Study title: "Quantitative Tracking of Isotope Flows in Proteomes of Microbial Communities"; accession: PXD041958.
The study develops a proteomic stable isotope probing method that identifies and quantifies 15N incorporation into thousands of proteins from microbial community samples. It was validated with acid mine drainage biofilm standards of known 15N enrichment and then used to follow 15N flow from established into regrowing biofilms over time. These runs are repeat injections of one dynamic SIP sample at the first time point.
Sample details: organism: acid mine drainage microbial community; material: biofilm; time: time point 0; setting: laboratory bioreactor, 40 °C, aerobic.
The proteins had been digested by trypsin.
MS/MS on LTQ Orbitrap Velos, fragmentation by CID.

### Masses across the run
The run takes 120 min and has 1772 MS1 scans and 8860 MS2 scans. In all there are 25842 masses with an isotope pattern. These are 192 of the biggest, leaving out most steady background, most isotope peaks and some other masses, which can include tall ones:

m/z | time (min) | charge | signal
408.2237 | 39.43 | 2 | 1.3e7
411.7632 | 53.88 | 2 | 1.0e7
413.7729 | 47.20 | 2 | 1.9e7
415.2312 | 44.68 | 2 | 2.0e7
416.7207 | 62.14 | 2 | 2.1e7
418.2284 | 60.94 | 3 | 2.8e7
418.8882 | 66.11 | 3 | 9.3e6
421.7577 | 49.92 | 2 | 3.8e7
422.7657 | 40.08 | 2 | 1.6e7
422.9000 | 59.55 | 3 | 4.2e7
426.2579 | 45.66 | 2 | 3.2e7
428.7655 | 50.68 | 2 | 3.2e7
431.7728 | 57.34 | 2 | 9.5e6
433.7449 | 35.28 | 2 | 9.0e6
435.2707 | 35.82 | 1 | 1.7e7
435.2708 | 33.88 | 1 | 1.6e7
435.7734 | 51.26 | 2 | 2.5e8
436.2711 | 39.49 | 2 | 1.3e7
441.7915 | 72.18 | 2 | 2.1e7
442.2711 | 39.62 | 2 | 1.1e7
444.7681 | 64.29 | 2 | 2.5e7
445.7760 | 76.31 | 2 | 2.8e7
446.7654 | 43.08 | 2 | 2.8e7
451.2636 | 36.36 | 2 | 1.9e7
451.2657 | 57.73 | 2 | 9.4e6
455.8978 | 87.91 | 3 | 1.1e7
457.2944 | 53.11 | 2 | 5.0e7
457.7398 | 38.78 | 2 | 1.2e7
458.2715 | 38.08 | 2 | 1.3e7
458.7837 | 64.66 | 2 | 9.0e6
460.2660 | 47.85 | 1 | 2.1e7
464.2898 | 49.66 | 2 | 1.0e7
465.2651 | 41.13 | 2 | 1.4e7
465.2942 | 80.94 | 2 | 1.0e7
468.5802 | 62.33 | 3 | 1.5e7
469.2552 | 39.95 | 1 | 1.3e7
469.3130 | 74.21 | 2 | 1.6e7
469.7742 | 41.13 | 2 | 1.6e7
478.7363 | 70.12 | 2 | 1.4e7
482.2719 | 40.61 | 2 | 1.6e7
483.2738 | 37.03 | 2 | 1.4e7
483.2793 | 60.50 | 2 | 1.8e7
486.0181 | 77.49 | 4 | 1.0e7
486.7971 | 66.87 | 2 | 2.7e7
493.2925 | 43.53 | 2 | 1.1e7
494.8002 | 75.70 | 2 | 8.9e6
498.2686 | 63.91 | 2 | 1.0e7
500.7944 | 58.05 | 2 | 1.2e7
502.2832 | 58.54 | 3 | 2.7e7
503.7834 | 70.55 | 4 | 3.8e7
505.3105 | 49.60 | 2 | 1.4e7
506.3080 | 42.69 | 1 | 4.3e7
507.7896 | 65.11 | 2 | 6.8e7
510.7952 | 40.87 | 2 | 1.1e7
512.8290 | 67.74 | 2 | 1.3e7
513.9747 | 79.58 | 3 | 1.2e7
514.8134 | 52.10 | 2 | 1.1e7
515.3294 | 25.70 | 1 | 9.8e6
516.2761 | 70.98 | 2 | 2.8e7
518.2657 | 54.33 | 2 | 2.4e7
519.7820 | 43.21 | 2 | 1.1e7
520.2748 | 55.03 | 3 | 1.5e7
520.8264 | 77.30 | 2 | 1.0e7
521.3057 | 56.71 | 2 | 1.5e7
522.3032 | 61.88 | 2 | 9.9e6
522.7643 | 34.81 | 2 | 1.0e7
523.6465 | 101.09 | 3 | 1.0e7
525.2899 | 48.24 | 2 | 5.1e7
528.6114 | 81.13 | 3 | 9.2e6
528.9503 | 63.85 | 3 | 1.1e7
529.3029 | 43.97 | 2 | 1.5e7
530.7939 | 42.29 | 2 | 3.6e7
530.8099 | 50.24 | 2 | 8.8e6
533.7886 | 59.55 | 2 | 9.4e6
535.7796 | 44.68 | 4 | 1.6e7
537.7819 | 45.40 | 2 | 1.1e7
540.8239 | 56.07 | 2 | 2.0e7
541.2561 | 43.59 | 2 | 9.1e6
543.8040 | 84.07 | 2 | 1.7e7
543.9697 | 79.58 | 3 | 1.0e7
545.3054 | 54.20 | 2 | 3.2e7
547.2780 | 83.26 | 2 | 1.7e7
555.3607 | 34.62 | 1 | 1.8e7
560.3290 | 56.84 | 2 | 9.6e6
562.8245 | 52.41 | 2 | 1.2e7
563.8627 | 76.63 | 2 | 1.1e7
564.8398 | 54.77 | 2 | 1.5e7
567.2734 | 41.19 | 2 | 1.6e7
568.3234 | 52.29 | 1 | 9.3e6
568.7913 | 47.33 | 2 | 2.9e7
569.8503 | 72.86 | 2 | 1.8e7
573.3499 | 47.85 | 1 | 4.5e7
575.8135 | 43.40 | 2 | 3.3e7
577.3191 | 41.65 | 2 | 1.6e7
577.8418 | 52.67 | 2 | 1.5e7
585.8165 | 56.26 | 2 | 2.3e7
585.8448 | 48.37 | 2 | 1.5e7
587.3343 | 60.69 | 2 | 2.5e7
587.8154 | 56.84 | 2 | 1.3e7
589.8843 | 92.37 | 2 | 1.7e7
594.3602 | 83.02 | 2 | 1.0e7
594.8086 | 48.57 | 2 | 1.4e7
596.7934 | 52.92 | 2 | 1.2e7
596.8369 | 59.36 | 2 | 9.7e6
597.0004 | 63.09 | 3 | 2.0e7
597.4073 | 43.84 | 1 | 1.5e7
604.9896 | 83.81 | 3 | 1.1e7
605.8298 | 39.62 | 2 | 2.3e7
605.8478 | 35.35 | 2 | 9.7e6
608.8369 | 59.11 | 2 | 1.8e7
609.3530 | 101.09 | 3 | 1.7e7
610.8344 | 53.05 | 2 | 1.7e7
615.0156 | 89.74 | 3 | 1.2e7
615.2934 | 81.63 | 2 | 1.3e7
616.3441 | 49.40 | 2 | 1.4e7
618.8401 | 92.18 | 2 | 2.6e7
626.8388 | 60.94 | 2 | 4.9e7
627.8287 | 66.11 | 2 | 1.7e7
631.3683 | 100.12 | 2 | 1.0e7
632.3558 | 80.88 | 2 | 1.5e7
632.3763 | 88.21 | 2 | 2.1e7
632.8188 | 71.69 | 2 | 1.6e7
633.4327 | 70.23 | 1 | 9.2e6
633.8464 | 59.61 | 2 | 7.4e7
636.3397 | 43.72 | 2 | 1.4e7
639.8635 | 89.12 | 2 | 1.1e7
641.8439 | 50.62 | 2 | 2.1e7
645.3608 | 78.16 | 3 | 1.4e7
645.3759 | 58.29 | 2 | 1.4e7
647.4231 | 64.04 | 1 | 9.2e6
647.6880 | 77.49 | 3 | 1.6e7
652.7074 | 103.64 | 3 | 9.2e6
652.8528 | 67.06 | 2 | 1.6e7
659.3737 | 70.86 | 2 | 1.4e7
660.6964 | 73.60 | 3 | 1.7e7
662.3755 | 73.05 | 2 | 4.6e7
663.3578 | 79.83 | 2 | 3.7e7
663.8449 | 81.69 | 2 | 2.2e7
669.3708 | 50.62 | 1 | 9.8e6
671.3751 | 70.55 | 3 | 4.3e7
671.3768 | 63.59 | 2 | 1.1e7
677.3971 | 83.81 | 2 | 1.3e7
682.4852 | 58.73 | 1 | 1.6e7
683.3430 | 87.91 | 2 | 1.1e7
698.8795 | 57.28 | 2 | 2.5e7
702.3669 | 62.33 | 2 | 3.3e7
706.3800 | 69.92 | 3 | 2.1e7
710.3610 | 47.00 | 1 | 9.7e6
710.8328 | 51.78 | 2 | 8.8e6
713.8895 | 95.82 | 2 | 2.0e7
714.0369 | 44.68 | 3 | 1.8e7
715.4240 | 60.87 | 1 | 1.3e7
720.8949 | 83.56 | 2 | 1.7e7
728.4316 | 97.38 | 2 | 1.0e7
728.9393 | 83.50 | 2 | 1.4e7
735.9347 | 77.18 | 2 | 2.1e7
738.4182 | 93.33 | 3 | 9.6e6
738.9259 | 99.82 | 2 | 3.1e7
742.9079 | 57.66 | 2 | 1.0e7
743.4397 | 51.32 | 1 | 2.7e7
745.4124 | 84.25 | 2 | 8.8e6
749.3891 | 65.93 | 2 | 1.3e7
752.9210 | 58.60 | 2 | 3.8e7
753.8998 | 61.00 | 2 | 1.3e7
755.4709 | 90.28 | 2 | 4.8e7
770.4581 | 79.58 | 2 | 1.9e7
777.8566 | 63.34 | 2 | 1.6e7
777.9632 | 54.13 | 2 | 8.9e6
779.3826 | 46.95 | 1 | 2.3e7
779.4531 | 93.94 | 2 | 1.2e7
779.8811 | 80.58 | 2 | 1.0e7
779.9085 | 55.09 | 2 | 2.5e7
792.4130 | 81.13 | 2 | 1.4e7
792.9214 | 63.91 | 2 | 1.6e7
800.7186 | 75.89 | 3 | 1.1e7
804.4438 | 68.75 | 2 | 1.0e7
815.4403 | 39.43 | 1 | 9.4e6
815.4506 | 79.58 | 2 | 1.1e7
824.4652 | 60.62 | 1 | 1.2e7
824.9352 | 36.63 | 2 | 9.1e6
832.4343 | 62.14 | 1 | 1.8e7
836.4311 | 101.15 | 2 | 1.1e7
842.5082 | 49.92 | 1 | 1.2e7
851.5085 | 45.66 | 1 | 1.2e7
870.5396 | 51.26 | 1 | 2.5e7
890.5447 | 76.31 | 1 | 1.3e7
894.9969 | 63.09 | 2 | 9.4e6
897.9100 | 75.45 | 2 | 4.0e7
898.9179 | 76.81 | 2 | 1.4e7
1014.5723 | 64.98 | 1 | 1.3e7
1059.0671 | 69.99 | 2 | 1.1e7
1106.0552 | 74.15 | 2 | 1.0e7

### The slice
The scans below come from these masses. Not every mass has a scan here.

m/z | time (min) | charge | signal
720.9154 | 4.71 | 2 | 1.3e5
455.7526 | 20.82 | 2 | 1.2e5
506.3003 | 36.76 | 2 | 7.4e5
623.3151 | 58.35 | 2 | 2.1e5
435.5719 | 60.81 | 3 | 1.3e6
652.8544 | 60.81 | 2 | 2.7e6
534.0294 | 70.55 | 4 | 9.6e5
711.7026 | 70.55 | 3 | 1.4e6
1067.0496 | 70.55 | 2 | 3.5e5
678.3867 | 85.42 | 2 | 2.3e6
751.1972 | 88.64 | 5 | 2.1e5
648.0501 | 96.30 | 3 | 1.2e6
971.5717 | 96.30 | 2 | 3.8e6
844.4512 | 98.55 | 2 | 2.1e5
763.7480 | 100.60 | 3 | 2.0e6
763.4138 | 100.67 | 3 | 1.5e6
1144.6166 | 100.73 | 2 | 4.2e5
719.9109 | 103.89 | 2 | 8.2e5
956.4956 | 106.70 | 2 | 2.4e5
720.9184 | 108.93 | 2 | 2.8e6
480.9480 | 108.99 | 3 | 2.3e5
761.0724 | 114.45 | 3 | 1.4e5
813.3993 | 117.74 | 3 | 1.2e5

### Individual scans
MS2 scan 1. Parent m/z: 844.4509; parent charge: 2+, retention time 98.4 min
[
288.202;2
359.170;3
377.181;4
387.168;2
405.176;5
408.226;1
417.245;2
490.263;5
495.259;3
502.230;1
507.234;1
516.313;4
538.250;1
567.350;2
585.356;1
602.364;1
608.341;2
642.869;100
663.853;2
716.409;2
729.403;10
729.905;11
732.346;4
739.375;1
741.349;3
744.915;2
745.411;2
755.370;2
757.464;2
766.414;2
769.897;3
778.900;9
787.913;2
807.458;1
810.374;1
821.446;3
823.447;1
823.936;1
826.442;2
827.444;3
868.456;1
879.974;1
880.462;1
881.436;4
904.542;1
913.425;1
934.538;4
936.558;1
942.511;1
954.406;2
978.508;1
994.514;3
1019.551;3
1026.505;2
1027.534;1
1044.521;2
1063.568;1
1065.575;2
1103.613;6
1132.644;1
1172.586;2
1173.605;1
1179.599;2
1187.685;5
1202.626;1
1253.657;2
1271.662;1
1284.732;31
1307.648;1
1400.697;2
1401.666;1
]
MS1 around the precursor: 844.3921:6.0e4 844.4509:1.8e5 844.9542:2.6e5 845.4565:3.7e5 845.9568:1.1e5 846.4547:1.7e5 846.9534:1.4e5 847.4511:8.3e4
Peptide matches:
- Q[Deamidated]TPVELDFLQVERL | good, 95%
Annotated peaks: 288.202 y2, 417.245 y3, 516.313 y4, 757.464 y6, 1019.551 y8, 1132.644 y9, 729.403 y12^2+, 1044.521 b9, 1172.586 b10, 1271.662 b11, 1400.697 b12, 778.900 b13^2+, 538.250 b5-18, 913.425 b8-18, 1026.505 b9-18, 1253.657 b11-18, 769.897 b13-18^2+, 729.905 y12^2+ isotope

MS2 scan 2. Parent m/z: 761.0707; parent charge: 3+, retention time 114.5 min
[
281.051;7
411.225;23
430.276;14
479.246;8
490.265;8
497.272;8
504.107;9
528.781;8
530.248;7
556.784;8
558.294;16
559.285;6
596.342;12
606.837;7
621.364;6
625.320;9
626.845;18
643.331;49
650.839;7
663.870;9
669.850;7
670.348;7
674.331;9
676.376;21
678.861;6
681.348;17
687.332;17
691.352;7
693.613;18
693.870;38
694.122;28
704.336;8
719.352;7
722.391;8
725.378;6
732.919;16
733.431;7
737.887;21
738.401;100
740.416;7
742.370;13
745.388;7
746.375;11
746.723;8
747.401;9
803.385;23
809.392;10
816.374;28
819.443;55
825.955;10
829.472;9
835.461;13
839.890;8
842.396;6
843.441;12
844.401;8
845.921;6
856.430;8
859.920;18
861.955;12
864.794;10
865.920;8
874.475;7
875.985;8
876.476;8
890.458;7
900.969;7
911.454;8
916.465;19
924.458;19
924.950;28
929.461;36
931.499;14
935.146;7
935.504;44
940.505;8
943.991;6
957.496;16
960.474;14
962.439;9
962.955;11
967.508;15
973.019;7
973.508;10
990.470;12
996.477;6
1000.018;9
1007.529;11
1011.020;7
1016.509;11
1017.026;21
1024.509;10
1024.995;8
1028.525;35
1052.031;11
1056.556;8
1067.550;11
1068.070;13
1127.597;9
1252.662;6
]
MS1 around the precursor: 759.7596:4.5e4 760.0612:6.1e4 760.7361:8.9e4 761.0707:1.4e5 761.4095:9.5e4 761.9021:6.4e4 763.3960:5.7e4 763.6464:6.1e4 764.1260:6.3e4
Peptide matches:
- GTIEEILPATQVVIEEFYTK via the M+1 peak | firm, 99%
Annotated peaks: 411.225 y3, 558.294 y4, 687.332 y5, 816.374 y6, 929.461 y7, 1028.525 y8, 1127.597 y9, 678.861 y11^2+, 819.443 y14^2+, 875.985 y15^2+, 940.505 y16^2+, 530.248 b5, 643.331 b6, 1252.662 b12, 911.454 y7-18, 669.850 y11-18^2+, 670.348 y11-17^2+, 931.499 y16-18^2+, 625.320 b6-18, 738.401 b7-18, 835.461 b8-18, 1007.529 b10-18, 497.272 internal PATQV, 596.342 internal PATQVV

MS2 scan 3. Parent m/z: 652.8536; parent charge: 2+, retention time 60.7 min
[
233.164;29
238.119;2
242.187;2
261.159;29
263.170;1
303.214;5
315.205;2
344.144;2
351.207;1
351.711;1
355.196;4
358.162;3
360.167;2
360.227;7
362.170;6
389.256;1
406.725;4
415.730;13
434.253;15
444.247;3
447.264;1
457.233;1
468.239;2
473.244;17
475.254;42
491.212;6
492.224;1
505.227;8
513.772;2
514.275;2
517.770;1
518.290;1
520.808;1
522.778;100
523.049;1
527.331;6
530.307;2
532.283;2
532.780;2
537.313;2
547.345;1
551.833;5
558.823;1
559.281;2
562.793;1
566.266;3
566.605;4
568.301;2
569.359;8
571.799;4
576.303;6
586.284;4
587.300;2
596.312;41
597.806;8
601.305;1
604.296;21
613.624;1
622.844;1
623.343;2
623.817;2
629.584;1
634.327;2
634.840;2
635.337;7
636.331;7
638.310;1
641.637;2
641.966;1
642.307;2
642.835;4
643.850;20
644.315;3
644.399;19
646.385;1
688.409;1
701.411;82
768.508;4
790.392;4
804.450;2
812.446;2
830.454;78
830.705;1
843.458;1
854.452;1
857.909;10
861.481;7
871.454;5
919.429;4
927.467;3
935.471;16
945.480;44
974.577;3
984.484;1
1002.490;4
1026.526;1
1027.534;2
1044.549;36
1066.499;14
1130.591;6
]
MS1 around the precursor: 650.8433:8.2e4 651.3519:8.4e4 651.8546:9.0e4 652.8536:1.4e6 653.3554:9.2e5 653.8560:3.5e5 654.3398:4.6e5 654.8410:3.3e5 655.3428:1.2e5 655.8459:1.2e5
Peptide matches:
- IFVDQ[Deamidated]GPIMKR | firm, 99%
Annotated peaks: 303.214 y2, 434.253 y3, 701.411 y6, 351.207 y6^2+, 830.454 y7, 415.730 y7^2+, 945.480 y8, 473.244 y8^2+, 1044.549 y9, 522.778 y9^2+, 596.312 y10^2+, 261.159 b2, 360.227 b3, 475.254 b4, 604.296 b5, 871.454 b8, 1002.490 b9, 1130.591 b10, 530.307 y4-17, 927.467 y8-18, 513.772 y9-18^2+, 586.284 b5-18, 984.484 b9-18, 233.164 a2, 576.303 a5, 843.458 a8, 643.850 precursor-18^2+, 344.144 internal VDQ[Deamidated], 362.170 internal FVD, 491.212 internal FVDQ[Deamidated], 514.275 y9-18^2+ isotope

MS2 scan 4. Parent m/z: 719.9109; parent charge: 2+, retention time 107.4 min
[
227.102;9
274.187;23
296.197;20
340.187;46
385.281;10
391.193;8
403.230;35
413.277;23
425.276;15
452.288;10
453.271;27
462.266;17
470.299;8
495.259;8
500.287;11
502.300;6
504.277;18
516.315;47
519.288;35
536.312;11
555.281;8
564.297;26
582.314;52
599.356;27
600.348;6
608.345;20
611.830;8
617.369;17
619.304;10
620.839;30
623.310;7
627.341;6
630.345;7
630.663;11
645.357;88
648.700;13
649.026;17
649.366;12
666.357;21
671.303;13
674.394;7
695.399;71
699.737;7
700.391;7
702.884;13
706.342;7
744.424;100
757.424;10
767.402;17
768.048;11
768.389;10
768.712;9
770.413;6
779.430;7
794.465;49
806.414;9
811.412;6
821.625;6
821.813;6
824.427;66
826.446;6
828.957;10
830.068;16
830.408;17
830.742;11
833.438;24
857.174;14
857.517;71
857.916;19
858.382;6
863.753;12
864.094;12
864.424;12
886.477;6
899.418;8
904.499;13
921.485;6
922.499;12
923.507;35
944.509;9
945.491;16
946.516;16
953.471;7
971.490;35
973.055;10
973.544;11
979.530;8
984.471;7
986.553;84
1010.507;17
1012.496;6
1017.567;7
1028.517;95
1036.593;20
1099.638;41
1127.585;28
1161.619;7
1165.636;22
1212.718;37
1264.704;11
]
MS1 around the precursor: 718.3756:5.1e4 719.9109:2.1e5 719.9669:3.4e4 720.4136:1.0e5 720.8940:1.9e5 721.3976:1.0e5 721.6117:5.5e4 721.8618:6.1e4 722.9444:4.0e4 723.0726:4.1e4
Peptide matches:
- PELLELVELEVR | firm, 99%
Annotated peaks: 274.187 y2, 403.230 y3, 516.315 y4, 645.357 y5, 744.424 y6, 857.517 y7, 986.553 y8, 1099.638 y9, 1212.718 y10, 227.102 b2, 340.187 b3, 453.271 b4, 582.314 b5, 695.399 b6, 794.465 b7, 923.507 b8, 1036.593 b9, 1165.636 b10, 1264.704 b11, 627.341 y5-18, 564.297 b5-18, 425.276 a4

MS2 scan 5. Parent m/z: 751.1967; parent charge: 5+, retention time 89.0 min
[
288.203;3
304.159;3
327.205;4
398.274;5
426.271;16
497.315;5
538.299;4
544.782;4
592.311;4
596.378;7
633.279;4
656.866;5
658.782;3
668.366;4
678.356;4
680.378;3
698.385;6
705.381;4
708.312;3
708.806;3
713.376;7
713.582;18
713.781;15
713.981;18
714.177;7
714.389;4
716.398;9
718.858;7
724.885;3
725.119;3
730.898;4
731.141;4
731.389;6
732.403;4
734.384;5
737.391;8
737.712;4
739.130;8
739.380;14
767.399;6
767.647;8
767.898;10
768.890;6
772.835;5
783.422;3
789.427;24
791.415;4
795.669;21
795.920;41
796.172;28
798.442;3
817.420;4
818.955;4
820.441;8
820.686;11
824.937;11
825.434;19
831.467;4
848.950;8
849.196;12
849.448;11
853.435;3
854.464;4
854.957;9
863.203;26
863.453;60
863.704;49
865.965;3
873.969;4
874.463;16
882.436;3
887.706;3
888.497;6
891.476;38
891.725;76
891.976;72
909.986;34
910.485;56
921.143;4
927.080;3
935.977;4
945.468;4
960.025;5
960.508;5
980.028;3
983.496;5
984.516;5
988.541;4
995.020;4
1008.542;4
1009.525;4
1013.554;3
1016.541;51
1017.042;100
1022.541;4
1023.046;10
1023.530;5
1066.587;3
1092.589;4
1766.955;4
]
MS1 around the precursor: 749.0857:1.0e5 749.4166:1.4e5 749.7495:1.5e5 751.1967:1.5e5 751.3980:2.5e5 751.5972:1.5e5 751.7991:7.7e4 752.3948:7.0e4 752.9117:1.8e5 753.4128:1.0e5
Peptide matches: unknown

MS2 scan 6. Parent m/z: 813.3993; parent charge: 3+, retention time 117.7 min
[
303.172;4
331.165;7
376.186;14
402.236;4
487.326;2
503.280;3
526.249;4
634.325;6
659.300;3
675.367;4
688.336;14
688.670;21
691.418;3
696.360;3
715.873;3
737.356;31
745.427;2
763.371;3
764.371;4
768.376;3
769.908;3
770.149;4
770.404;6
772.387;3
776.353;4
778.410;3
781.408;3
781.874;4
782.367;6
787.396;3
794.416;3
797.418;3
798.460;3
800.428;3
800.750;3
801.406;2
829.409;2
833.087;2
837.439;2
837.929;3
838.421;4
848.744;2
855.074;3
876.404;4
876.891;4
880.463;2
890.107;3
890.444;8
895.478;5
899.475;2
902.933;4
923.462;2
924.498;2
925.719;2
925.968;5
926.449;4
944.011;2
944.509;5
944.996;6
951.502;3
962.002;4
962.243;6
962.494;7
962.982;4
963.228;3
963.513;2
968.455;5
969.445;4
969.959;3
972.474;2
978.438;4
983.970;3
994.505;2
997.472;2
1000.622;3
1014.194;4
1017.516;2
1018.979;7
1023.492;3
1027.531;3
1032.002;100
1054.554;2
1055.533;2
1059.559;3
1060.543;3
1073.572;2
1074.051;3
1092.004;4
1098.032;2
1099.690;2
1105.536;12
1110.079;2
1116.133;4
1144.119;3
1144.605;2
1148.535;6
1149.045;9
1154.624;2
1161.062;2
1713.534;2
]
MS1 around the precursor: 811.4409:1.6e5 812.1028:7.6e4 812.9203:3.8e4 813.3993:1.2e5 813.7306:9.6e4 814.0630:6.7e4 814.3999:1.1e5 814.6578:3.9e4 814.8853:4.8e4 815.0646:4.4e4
Peptide matches: unknown

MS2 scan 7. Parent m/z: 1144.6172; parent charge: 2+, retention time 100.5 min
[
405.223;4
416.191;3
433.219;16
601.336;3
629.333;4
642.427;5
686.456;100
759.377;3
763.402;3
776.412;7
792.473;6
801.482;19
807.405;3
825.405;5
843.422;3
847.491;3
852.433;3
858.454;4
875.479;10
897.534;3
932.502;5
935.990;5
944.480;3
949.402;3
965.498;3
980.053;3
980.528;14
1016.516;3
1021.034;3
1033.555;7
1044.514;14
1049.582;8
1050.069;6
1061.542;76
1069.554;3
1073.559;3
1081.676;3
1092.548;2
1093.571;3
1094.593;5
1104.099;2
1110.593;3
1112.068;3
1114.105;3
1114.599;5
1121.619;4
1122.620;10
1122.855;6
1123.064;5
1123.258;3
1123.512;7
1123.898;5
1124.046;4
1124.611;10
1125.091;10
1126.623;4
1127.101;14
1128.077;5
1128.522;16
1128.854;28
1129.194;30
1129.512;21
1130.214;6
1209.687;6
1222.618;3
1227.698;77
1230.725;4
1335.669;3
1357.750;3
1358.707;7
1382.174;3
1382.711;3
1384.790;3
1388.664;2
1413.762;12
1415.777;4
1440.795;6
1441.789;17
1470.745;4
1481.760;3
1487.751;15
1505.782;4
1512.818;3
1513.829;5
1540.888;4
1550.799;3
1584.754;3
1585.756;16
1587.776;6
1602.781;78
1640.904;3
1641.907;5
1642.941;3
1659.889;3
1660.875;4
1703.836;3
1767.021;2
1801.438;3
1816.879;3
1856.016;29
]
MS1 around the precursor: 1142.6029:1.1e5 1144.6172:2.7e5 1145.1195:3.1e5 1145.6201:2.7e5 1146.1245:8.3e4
Peptide matches:
- RFQ[Deamidated]PVFVGEPSIEDTIAILR | good, 95%
Annotated peaks: 686.456 y6, 801.482 y7, 1227.698 y11, 1413.762 y13, 1512.818 y14, 1659.889 y15, 1856.016 y17, 433.219 b3, 629.333 b5, 776.412 b6, 875.479 b7, 932.502 b8, 1061.542 b9, 1358.707 b12, 1487.751 b13, 1602.781 b14, 1703.836 b15, 944.480 b17^2+, 1209.687 y11-18, 1641.907 y15-18, 416.191 b3-17, 759.377 b6-17, 858.454 b7-17, 1044.514 b9-17, 1470.745 b13-17, 1584.754 b14-18, 1585.756 b14-17, 843.422 b15-18^2+, 405.223 a3, 1513.829 y14 isotope

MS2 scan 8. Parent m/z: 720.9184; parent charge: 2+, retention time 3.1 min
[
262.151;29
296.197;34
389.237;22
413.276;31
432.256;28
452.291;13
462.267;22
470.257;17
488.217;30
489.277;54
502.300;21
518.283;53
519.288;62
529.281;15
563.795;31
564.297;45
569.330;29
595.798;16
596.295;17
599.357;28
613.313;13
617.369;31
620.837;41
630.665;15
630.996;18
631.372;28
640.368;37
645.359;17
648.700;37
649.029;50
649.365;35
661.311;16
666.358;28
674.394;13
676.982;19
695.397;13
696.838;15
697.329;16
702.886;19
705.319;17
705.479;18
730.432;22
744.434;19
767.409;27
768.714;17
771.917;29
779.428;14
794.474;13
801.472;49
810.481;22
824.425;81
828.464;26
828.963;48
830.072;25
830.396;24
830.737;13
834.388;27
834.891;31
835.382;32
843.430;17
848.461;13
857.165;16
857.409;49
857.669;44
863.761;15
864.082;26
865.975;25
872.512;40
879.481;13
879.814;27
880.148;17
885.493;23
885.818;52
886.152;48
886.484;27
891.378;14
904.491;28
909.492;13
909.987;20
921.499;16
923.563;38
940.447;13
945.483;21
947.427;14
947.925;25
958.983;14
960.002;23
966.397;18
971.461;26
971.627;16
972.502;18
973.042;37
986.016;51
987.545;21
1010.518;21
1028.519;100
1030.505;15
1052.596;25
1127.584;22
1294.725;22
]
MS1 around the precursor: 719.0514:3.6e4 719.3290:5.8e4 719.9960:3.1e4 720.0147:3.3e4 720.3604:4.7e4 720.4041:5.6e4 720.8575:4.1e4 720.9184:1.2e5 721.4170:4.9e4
Peptide matches:
- GIDLAVAAVIEELK | good, 90%
Annotated peaks: 389.237 y3, 518.283 y4, 631.372 y5, 730.432 y6, 801.472 y7, 872.512 y8, 470.257 b5, 569.330 b6, 640.368 b7, 810.481 b9, 923.563 b10, 1052.596 b11, 1294.725 b13

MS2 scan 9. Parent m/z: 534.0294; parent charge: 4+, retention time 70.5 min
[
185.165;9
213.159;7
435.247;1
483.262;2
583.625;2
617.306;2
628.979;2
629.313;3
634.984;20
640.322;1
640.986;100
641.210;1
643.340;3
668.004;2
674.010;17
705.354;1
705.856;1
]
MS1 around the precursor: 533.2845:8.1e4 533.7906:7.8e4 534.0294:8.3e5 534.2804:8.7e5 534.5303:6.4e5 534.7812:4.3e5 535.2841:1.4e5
Peptide matches:
- IVATHTTDETVYAELWKR | good, 90%
Annotated peaks: 483.262 y7^2+, 705.354 y11^2+, 583.625 y14^3+, 617.306 y15^3+, 640.986 y16^3+, 674.010 y17^3+, 213.159 b2, 185.165 a2, 705.856 y11^2+ isotope

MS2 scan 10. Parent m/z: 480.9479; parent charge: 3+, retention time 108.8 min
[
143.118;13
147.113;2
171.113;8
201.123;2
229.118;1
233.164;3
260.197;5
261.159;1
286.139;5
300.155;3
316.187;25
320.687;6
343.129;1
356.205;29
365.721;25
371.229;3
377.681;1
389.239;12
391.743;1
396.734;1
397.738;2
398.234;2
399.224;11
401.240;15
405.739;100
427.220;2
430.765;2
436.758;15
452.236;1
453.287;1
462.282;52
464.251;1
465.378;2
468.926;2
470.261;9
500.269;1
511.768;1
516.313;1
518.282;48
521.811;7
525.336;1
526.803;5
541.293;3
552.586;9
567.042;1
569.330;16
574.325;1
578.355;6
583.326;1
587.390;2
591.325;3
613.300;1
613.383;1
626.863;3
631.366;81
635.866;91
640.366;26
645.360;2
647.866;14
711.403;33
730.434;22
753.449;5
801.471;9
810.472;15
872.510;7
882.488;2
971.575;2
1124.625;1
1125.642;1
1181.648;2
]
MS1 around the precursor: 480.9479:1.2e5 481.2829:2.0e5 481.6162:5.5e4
The same neutral mass as scan 8, in a different charge state, but 106 min later. Recurring here: scan 8's b7, b9, y3, y4, y5, y6, y7 and y8.
Peptide matches:
- GIDLAVAAVIEELK | firm, 99%
Annotated peaks: 147.113 y1, 260.197 y2, 389.239 y3, 518.282 y4, 631.366 y5, 316.187 y5^2+, 730.434 y6, 365.721 y6^2+, 801.471 y7, 401.240 y7^2+, 872.510 y8, 436.758 y8^2+, 971.575 y9, 521.811 y10^2+, 578.355 y11^2+, 635.866 y12^2+, 171.113 b2, 286.139 b3, 399.224 b4, 470.261 b5, 569.330 b6, 640.366 b7, 711.403 b8, 810.472 b9, 1181.648 b12, 371.229 y3-18, 500.269 y4-18, 626.863 y12-18^2+, 143.118 a2, 201.123 internal ID-28, 229.118 internal ID, 300.155 internal DLA

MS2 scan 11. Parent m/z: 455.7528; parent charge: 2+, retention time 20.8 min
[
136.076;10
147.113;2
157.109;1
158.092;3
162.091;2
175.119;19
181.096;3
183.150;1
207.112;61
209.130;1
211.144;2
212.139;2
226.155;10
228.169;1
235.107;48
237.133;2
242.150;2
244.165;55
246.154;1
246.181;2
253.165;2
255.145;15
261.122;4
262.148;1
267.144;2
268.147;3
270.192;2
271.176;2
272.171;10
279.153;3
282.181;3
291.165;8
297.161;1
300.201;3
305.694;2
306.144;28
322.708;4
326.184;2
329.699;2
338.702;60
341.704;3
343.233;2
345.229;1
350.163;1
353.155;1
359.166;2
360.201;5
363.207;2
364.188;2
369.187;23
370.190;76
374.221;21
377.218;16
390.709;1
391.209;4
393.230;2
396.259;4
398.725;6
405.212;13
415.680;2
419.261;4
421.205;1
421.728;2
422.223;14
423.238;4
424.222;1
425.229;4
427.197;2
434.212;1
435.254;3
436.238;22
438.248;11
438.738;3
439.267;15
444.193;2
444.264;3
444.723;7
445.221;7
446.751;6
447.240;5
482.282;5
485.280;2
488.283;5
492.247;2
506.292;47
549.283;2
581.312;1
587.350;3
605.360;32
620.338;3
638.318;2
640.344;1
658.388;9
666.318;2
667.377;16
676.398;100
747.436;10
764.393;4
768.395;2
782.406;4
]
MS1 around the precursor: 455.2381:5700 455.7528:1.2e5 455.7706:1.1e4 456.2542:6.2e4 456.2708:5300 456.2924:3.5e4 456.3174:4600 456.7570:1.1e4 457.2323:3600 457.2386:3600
Peptide matches:
- YAAVSKGSK | firm, 99%
Annotated peaks: 147.113 y1, 291.165 y3, 419.261 y4, 506.292 y5, 605.360 y6, 676.398 y7, 338.702 y7^2+, 747.436 y8, 374.221 y8^2+, 235.107 b2, 306.144 b3, 405.212 b4, 492.247 b5, 620.338 b6, 764.393 b8, 488.283 y5-18, 587.350 y6-18, 658.388 y7-18, 329.699 y7-18^2+, 207.112 a2, 377.218 a4, 446.751 precursor-18^2+, 447.240 precursor-17^2+, 242.150 internal AAV, 136.076 imm. Y

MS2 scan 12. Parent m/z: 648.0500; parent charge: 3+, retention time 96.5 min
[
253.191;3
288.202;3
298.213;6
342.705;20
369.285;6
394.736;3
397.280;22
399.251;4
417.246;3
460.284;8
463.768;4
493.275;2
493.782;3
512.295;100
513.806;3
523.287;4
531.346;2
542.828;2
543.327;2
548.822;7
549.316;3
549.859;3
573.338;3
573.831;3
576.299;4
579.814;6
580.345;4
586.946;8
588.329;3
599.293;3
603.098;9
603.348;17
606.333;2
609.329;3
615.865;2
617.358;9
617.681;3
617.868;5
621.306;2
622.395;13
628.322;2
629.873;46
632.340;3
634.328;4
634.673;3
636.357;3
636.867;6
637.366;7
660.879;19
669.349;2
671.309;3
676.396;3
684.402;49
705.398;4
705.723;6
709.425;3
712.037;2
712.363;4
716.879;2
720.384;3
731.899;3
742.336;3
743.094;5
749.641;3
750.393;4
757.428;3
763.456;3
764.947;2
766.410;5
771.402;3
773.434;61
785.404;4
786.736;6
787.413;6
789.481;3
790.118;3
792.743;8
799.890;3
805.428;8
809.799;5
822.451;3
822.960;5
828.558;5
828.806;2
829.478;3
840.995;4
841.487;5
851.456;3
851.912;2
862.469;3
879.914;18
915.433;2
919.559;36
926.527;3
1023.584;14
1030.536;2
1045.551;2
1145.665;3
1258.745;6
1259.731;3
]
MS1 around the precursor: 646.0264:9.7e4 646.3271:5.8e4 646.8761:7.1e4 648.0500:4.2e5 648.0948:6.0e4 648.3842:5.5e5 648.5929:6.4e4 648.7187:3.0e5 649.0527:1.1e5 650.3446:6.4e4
Peptide matches:
- LAIVPGASPIPELPGIQ[Deamidated]IR | firm, 99%
Annotated peaks: 288.202 y2, 417.246 y3, 684.402 y6, 342.705 y6^2+, 399.251 y7^2+, 926.527 y8, 463.768 y8^2+, 1023.584 y9, 512.295 y9^2+, 617.358 y11^2+, 660.879 y12^2+, 773.434 y15^2+, 822.960 y16^2+, 298.213 b3, 397.280 b4, 622.395 b7, 709.425 b8, 919.559 b10, 1145.665 b12, 1258.745 b13, 369.285 a4, 523.287 internal PGASPI

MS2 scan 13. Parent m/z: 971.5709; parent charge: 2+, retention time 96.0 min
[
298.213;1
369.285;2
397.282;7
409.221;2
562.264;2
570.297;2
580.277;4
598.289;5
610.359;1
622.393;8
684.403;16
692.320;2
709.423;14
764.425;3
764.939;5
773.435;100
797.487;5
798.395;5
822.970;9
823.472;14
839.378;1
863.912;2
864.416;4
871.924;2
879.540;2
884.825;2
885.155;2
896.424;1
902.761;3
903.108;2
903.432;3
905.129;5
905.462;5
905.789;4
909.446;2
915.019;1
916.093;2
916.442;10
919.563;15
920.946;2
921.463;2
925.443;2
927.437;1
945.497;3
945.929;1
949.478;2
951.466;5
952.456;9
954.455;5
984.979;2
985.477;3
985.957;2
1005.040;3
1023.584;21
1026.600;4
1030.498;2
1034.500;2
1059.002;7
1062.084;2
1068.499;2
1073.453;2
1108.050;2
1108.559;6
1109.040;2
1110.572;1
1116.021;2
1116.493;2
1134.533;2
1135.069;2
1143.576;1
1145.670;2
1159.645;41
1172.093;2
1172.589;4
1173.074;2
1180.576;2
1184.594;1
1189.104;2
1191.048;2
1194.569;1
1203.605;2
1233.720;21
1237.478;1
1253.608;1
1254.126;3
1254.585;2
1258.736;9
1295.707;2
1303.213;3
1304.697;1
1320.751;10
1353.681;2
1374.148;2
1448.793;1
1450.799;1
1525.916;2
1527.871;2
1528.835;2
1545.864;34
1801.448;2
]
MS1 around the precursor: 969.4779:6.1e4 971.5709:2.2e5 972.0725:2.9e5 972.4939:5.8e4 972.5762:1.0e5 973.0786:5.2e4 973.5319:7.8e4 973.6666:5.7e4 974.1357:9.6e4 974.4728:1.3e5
The same neutral mass as scan 12, at another charge. Recurring here: that scan's b7, b8, b10, b13, y6, y9, y15^2+ and y16^2+.
Peptide matches:
- LAIVPGASPIPELPGIQ[Deamidated]IR | good, 95%
Annotated peaks: 684.403 y6, 797.487 y7, 1023.584 y9, 1233.720 y11, 1320.751 y12, 1545.864 y15, 773.435 y15^2+, 822.970 y16^2+, 298.213 b3, 397.282 b4, 622.393 b7, 709.423 b8, 919.563 b10, 1258.736 b13, 1528.835 y15-17, 764.425 y15-18^2+, 369.285 a4, 823.472 y16^2+ isotope

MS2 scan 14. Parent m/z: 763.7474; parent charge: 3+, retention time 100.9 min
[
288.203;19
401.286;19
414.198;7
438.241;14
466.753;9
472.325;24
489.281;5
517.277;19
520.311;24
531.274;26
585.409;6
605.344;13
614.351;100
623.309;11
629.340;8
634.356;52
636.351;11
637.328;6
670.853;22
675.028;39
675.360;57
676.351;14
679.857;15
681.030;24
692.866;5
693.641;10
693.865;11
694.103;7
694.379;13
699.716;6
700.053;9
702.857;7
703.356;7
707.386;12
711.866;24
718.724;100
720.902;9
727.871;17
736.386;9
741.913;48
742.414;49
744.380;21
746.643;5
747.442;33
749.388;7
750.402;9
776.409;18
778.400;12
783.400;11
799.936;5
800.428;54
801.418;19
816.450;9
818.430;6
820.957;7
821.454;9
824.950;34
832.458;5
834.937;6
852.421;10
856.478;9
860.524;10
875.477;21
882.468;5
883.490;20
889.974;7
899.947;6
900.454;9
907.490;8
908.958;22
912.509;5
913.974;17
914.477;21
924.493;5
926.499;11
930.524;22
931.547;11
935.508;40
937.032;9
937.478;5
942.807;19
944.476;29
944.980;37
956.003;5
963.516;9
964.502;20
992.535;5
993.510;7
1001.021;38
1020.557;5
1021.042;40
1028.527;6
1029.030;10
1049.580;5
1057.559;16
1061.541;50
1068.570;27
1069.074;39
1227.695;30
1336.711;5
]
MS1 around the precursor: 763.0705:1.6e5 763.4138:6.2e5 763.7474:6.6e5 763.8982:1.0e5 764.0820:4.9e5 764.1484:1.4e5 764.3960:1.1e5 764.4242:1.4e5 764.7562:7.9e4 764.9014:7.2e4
Peptide matches:
- RFQ[Deamidated]PVFVGEPSIEDTIAILR via the M+1 peak | tentative, 45%
Annotated peaks: 288.203 y2, 401.286 y3, 472.325 y4, 585.409 y5, 930.524 y8, 1227.695 y11, 614.351 y11^2+, 707.386 y13^2+, 629.340 b5, 776.409 b6, 875.477 b7, 438.241 b7^2+, 466.753 b8^2+, 1061.541 b9, 531.274 b9^2+, 679.857 b12^2+, 744.380 b13^2+, 852.421 b15^2+, 908.958 b16^2+, 944.476 b17^2+, 1001.021 b18^2+, 1057.559 b19^2+, 912.509 y8-18, 605.344 y11-18^2+, 670.853 b12-18^2+, 899.947 b16-18^2+, 900.454 b16-17^2+, 944.980 b17^2+ isotope

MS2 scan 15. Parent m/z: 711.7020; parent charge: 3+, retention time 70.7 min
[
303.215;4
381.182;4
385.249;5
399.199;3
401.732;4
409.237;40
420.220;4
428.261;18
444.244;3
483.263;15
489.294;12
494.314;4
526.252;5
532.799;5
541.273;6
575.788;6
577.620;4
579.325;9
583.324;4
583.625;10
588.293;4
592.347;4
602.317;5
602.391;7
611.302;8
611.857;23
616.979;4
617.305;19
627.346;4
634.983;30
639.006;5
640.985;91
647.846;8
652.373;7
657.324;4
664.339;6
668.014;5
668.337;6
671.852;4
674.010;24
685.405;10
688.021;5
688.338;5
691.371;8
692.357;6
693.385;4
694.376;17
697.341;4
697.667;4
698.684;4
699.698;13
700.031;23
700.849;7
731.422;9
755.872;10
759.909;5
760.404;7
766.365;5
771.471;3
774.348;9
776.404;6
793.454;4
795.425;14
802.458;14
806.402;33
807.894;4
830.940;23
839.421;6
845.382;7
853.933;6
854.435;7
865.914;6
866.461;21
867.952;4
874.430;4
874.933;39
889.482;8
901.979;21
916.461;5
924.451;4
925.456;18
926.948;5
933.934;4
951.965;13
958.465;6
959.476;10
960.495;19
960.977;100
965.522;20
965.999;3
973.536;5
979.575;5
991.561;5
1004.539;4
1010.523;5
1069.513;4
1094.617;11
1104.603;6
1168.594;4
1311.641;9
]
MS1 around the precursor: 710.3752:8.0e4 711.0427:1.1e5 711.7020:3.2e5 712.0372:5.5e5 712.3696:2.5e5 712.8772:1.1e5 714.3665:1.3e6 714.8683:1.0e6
The same neutral mass as scan 9, in a different charge state and at about the same time. The peaks in common include that scan's y7^2+, y15^3+, y16^3+ and y17^3+.
Peptide matches:
- IVATHTTDETVYAELWKR | firm, 99%
Annotated peaks: 303.215 y2, 489.294 y3, 731.422 y5, 802.458 y6, 401.732 y6^2+, 965.522 y7, 483.263 y7^2+, 532.799 y8^2+, 583.324 y9^2+, 647.846 y10^2+, 755.872 y12^2+, 806.402 y13^2+, 874.933 y14^2+, 925.456 y15^2+, 617.305 y15^3+, 960.977 y16^2+, 640.985 y16^3+, 1010.523 y17^2+, 674.010 y17^3+, 385.249 b4, 839.421 b8, 420.220 b8^2+, 1069.513 b10, 1168.594 b11, 766.365 b14^2+, 865.914 y14-18^2+, 916.461 y15-18^2+, 951.965 y16-18^2+, 526.252 b10-18^2+, 575.788 b11-18^2+, 657.324 b12-18^2+

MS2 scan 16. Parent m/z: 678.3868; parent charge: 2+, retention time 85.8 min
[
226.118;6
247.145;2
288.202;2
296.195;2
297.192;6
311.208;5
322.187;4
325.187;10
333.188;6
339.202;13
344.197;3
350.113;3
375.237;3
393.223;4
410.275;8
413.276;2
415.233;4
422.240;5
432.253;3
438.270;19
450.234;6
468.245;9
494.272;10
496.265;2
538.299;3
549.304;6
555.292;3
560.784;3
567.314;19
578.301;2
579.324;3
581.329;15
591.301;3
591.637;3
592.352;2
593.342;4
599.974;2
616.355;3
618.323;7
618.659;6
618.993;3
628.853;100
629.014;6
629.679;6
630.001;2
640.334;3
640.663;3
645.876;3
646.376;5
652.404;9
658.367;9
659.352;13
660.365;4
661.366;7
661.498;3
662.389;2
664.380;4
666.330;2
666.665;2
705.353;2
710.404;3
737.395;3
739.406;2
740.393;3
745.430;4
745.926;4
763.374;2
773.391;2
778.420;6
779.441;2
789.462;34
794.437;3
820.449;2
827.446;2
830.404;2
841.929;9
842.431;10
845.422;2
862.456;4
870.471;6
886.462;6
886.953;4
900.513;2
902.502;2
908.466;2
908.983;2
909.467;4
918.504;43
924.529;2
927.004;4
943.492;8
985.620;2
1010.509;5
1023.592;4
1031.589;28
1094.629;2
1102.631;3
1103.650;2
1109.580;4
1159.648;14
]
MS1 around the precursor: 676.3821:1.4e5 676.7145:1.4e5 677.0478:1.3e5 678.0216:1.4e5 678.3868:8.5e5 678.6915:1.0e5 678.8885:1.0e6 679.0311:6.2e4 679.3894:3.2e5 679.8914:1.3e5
Peptide matches:
- VPGALELPFVASR | firm, 99%
Annotated peaks: 333.188 y3, 432.253 y4, 579.324 y5, 789.462 y7, 918.504 y8, 1031.589 y9, 1102.631 y10, 1159.648 y11, 628.853 y12^2+, 325.187 b4, 438.270 b5, 567.314 b6, 1023.592 b10, 1094.629 b11, 415.233 y4-17, 658.367 y6-18, 659.352 y6-17, 549.304 b6-18, 662.389 b7-18, 297.192 a4, 410.275 a5, 226.118 internal PGA, 247.145 internal FV, 339.202 internal PGAL, 344.197 internal PFV, 468.245 internal PGALE, 581.329 internal PGALEL

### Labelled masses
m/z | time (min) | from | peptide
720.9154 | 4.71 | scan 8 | GIDLAVAAVIEELK
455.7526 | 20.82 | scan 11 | YAAVSKGSK
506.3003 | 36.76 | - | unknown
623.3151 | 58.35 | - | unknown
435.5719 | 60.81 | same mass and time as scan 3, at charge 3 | IFVDQ[Deamidated]GPIMKR
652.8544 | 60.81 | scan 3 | IFVDQ[Deamidated]GPIMKR
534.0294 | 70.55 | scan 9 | IVATHTTDETVYAELWKR
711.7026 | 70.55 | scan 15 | IVATHTTDETVYAELWKR
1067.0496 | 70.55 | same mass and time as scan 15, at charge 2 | IVATHTTDETVYAELWKR
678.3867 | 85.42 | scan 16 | VPGALELPFVASR
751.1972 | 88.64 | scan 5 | unknown
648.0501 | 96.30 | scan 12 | LAIVPGASPIPELPGIQ[Deamidated]IR
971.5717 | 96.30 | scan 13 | LAIVPGASPIPELPGIQ[Deamidated]IR
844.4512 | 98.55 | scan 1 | Q[Deamidated]TPVELDFLQVERL
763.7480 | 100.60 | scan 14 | RFQ[Deamidated]PVFVGEPSIEDTIAILR via the M+1 peak (only a guess)
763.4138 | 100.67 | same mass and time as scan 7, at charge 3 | RFQ[Deamidated]PVFVGEPSIEDTIAILR
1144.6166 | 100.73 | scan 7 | RFQ[Deamidated]PVFVGEPSIEDTIAILR
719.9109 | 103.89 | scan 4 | PELLELVELEVR
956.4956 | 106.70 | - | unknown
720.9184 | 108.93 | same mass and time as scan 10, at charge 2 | GIDLAVAAVIEELK
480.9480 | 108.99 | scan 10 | GIDLAVAAVIEELK
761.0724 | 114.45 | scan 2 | GTIEEILPATQVVIEEFYTK via the M+1 peak
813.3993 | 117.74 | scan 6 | unknown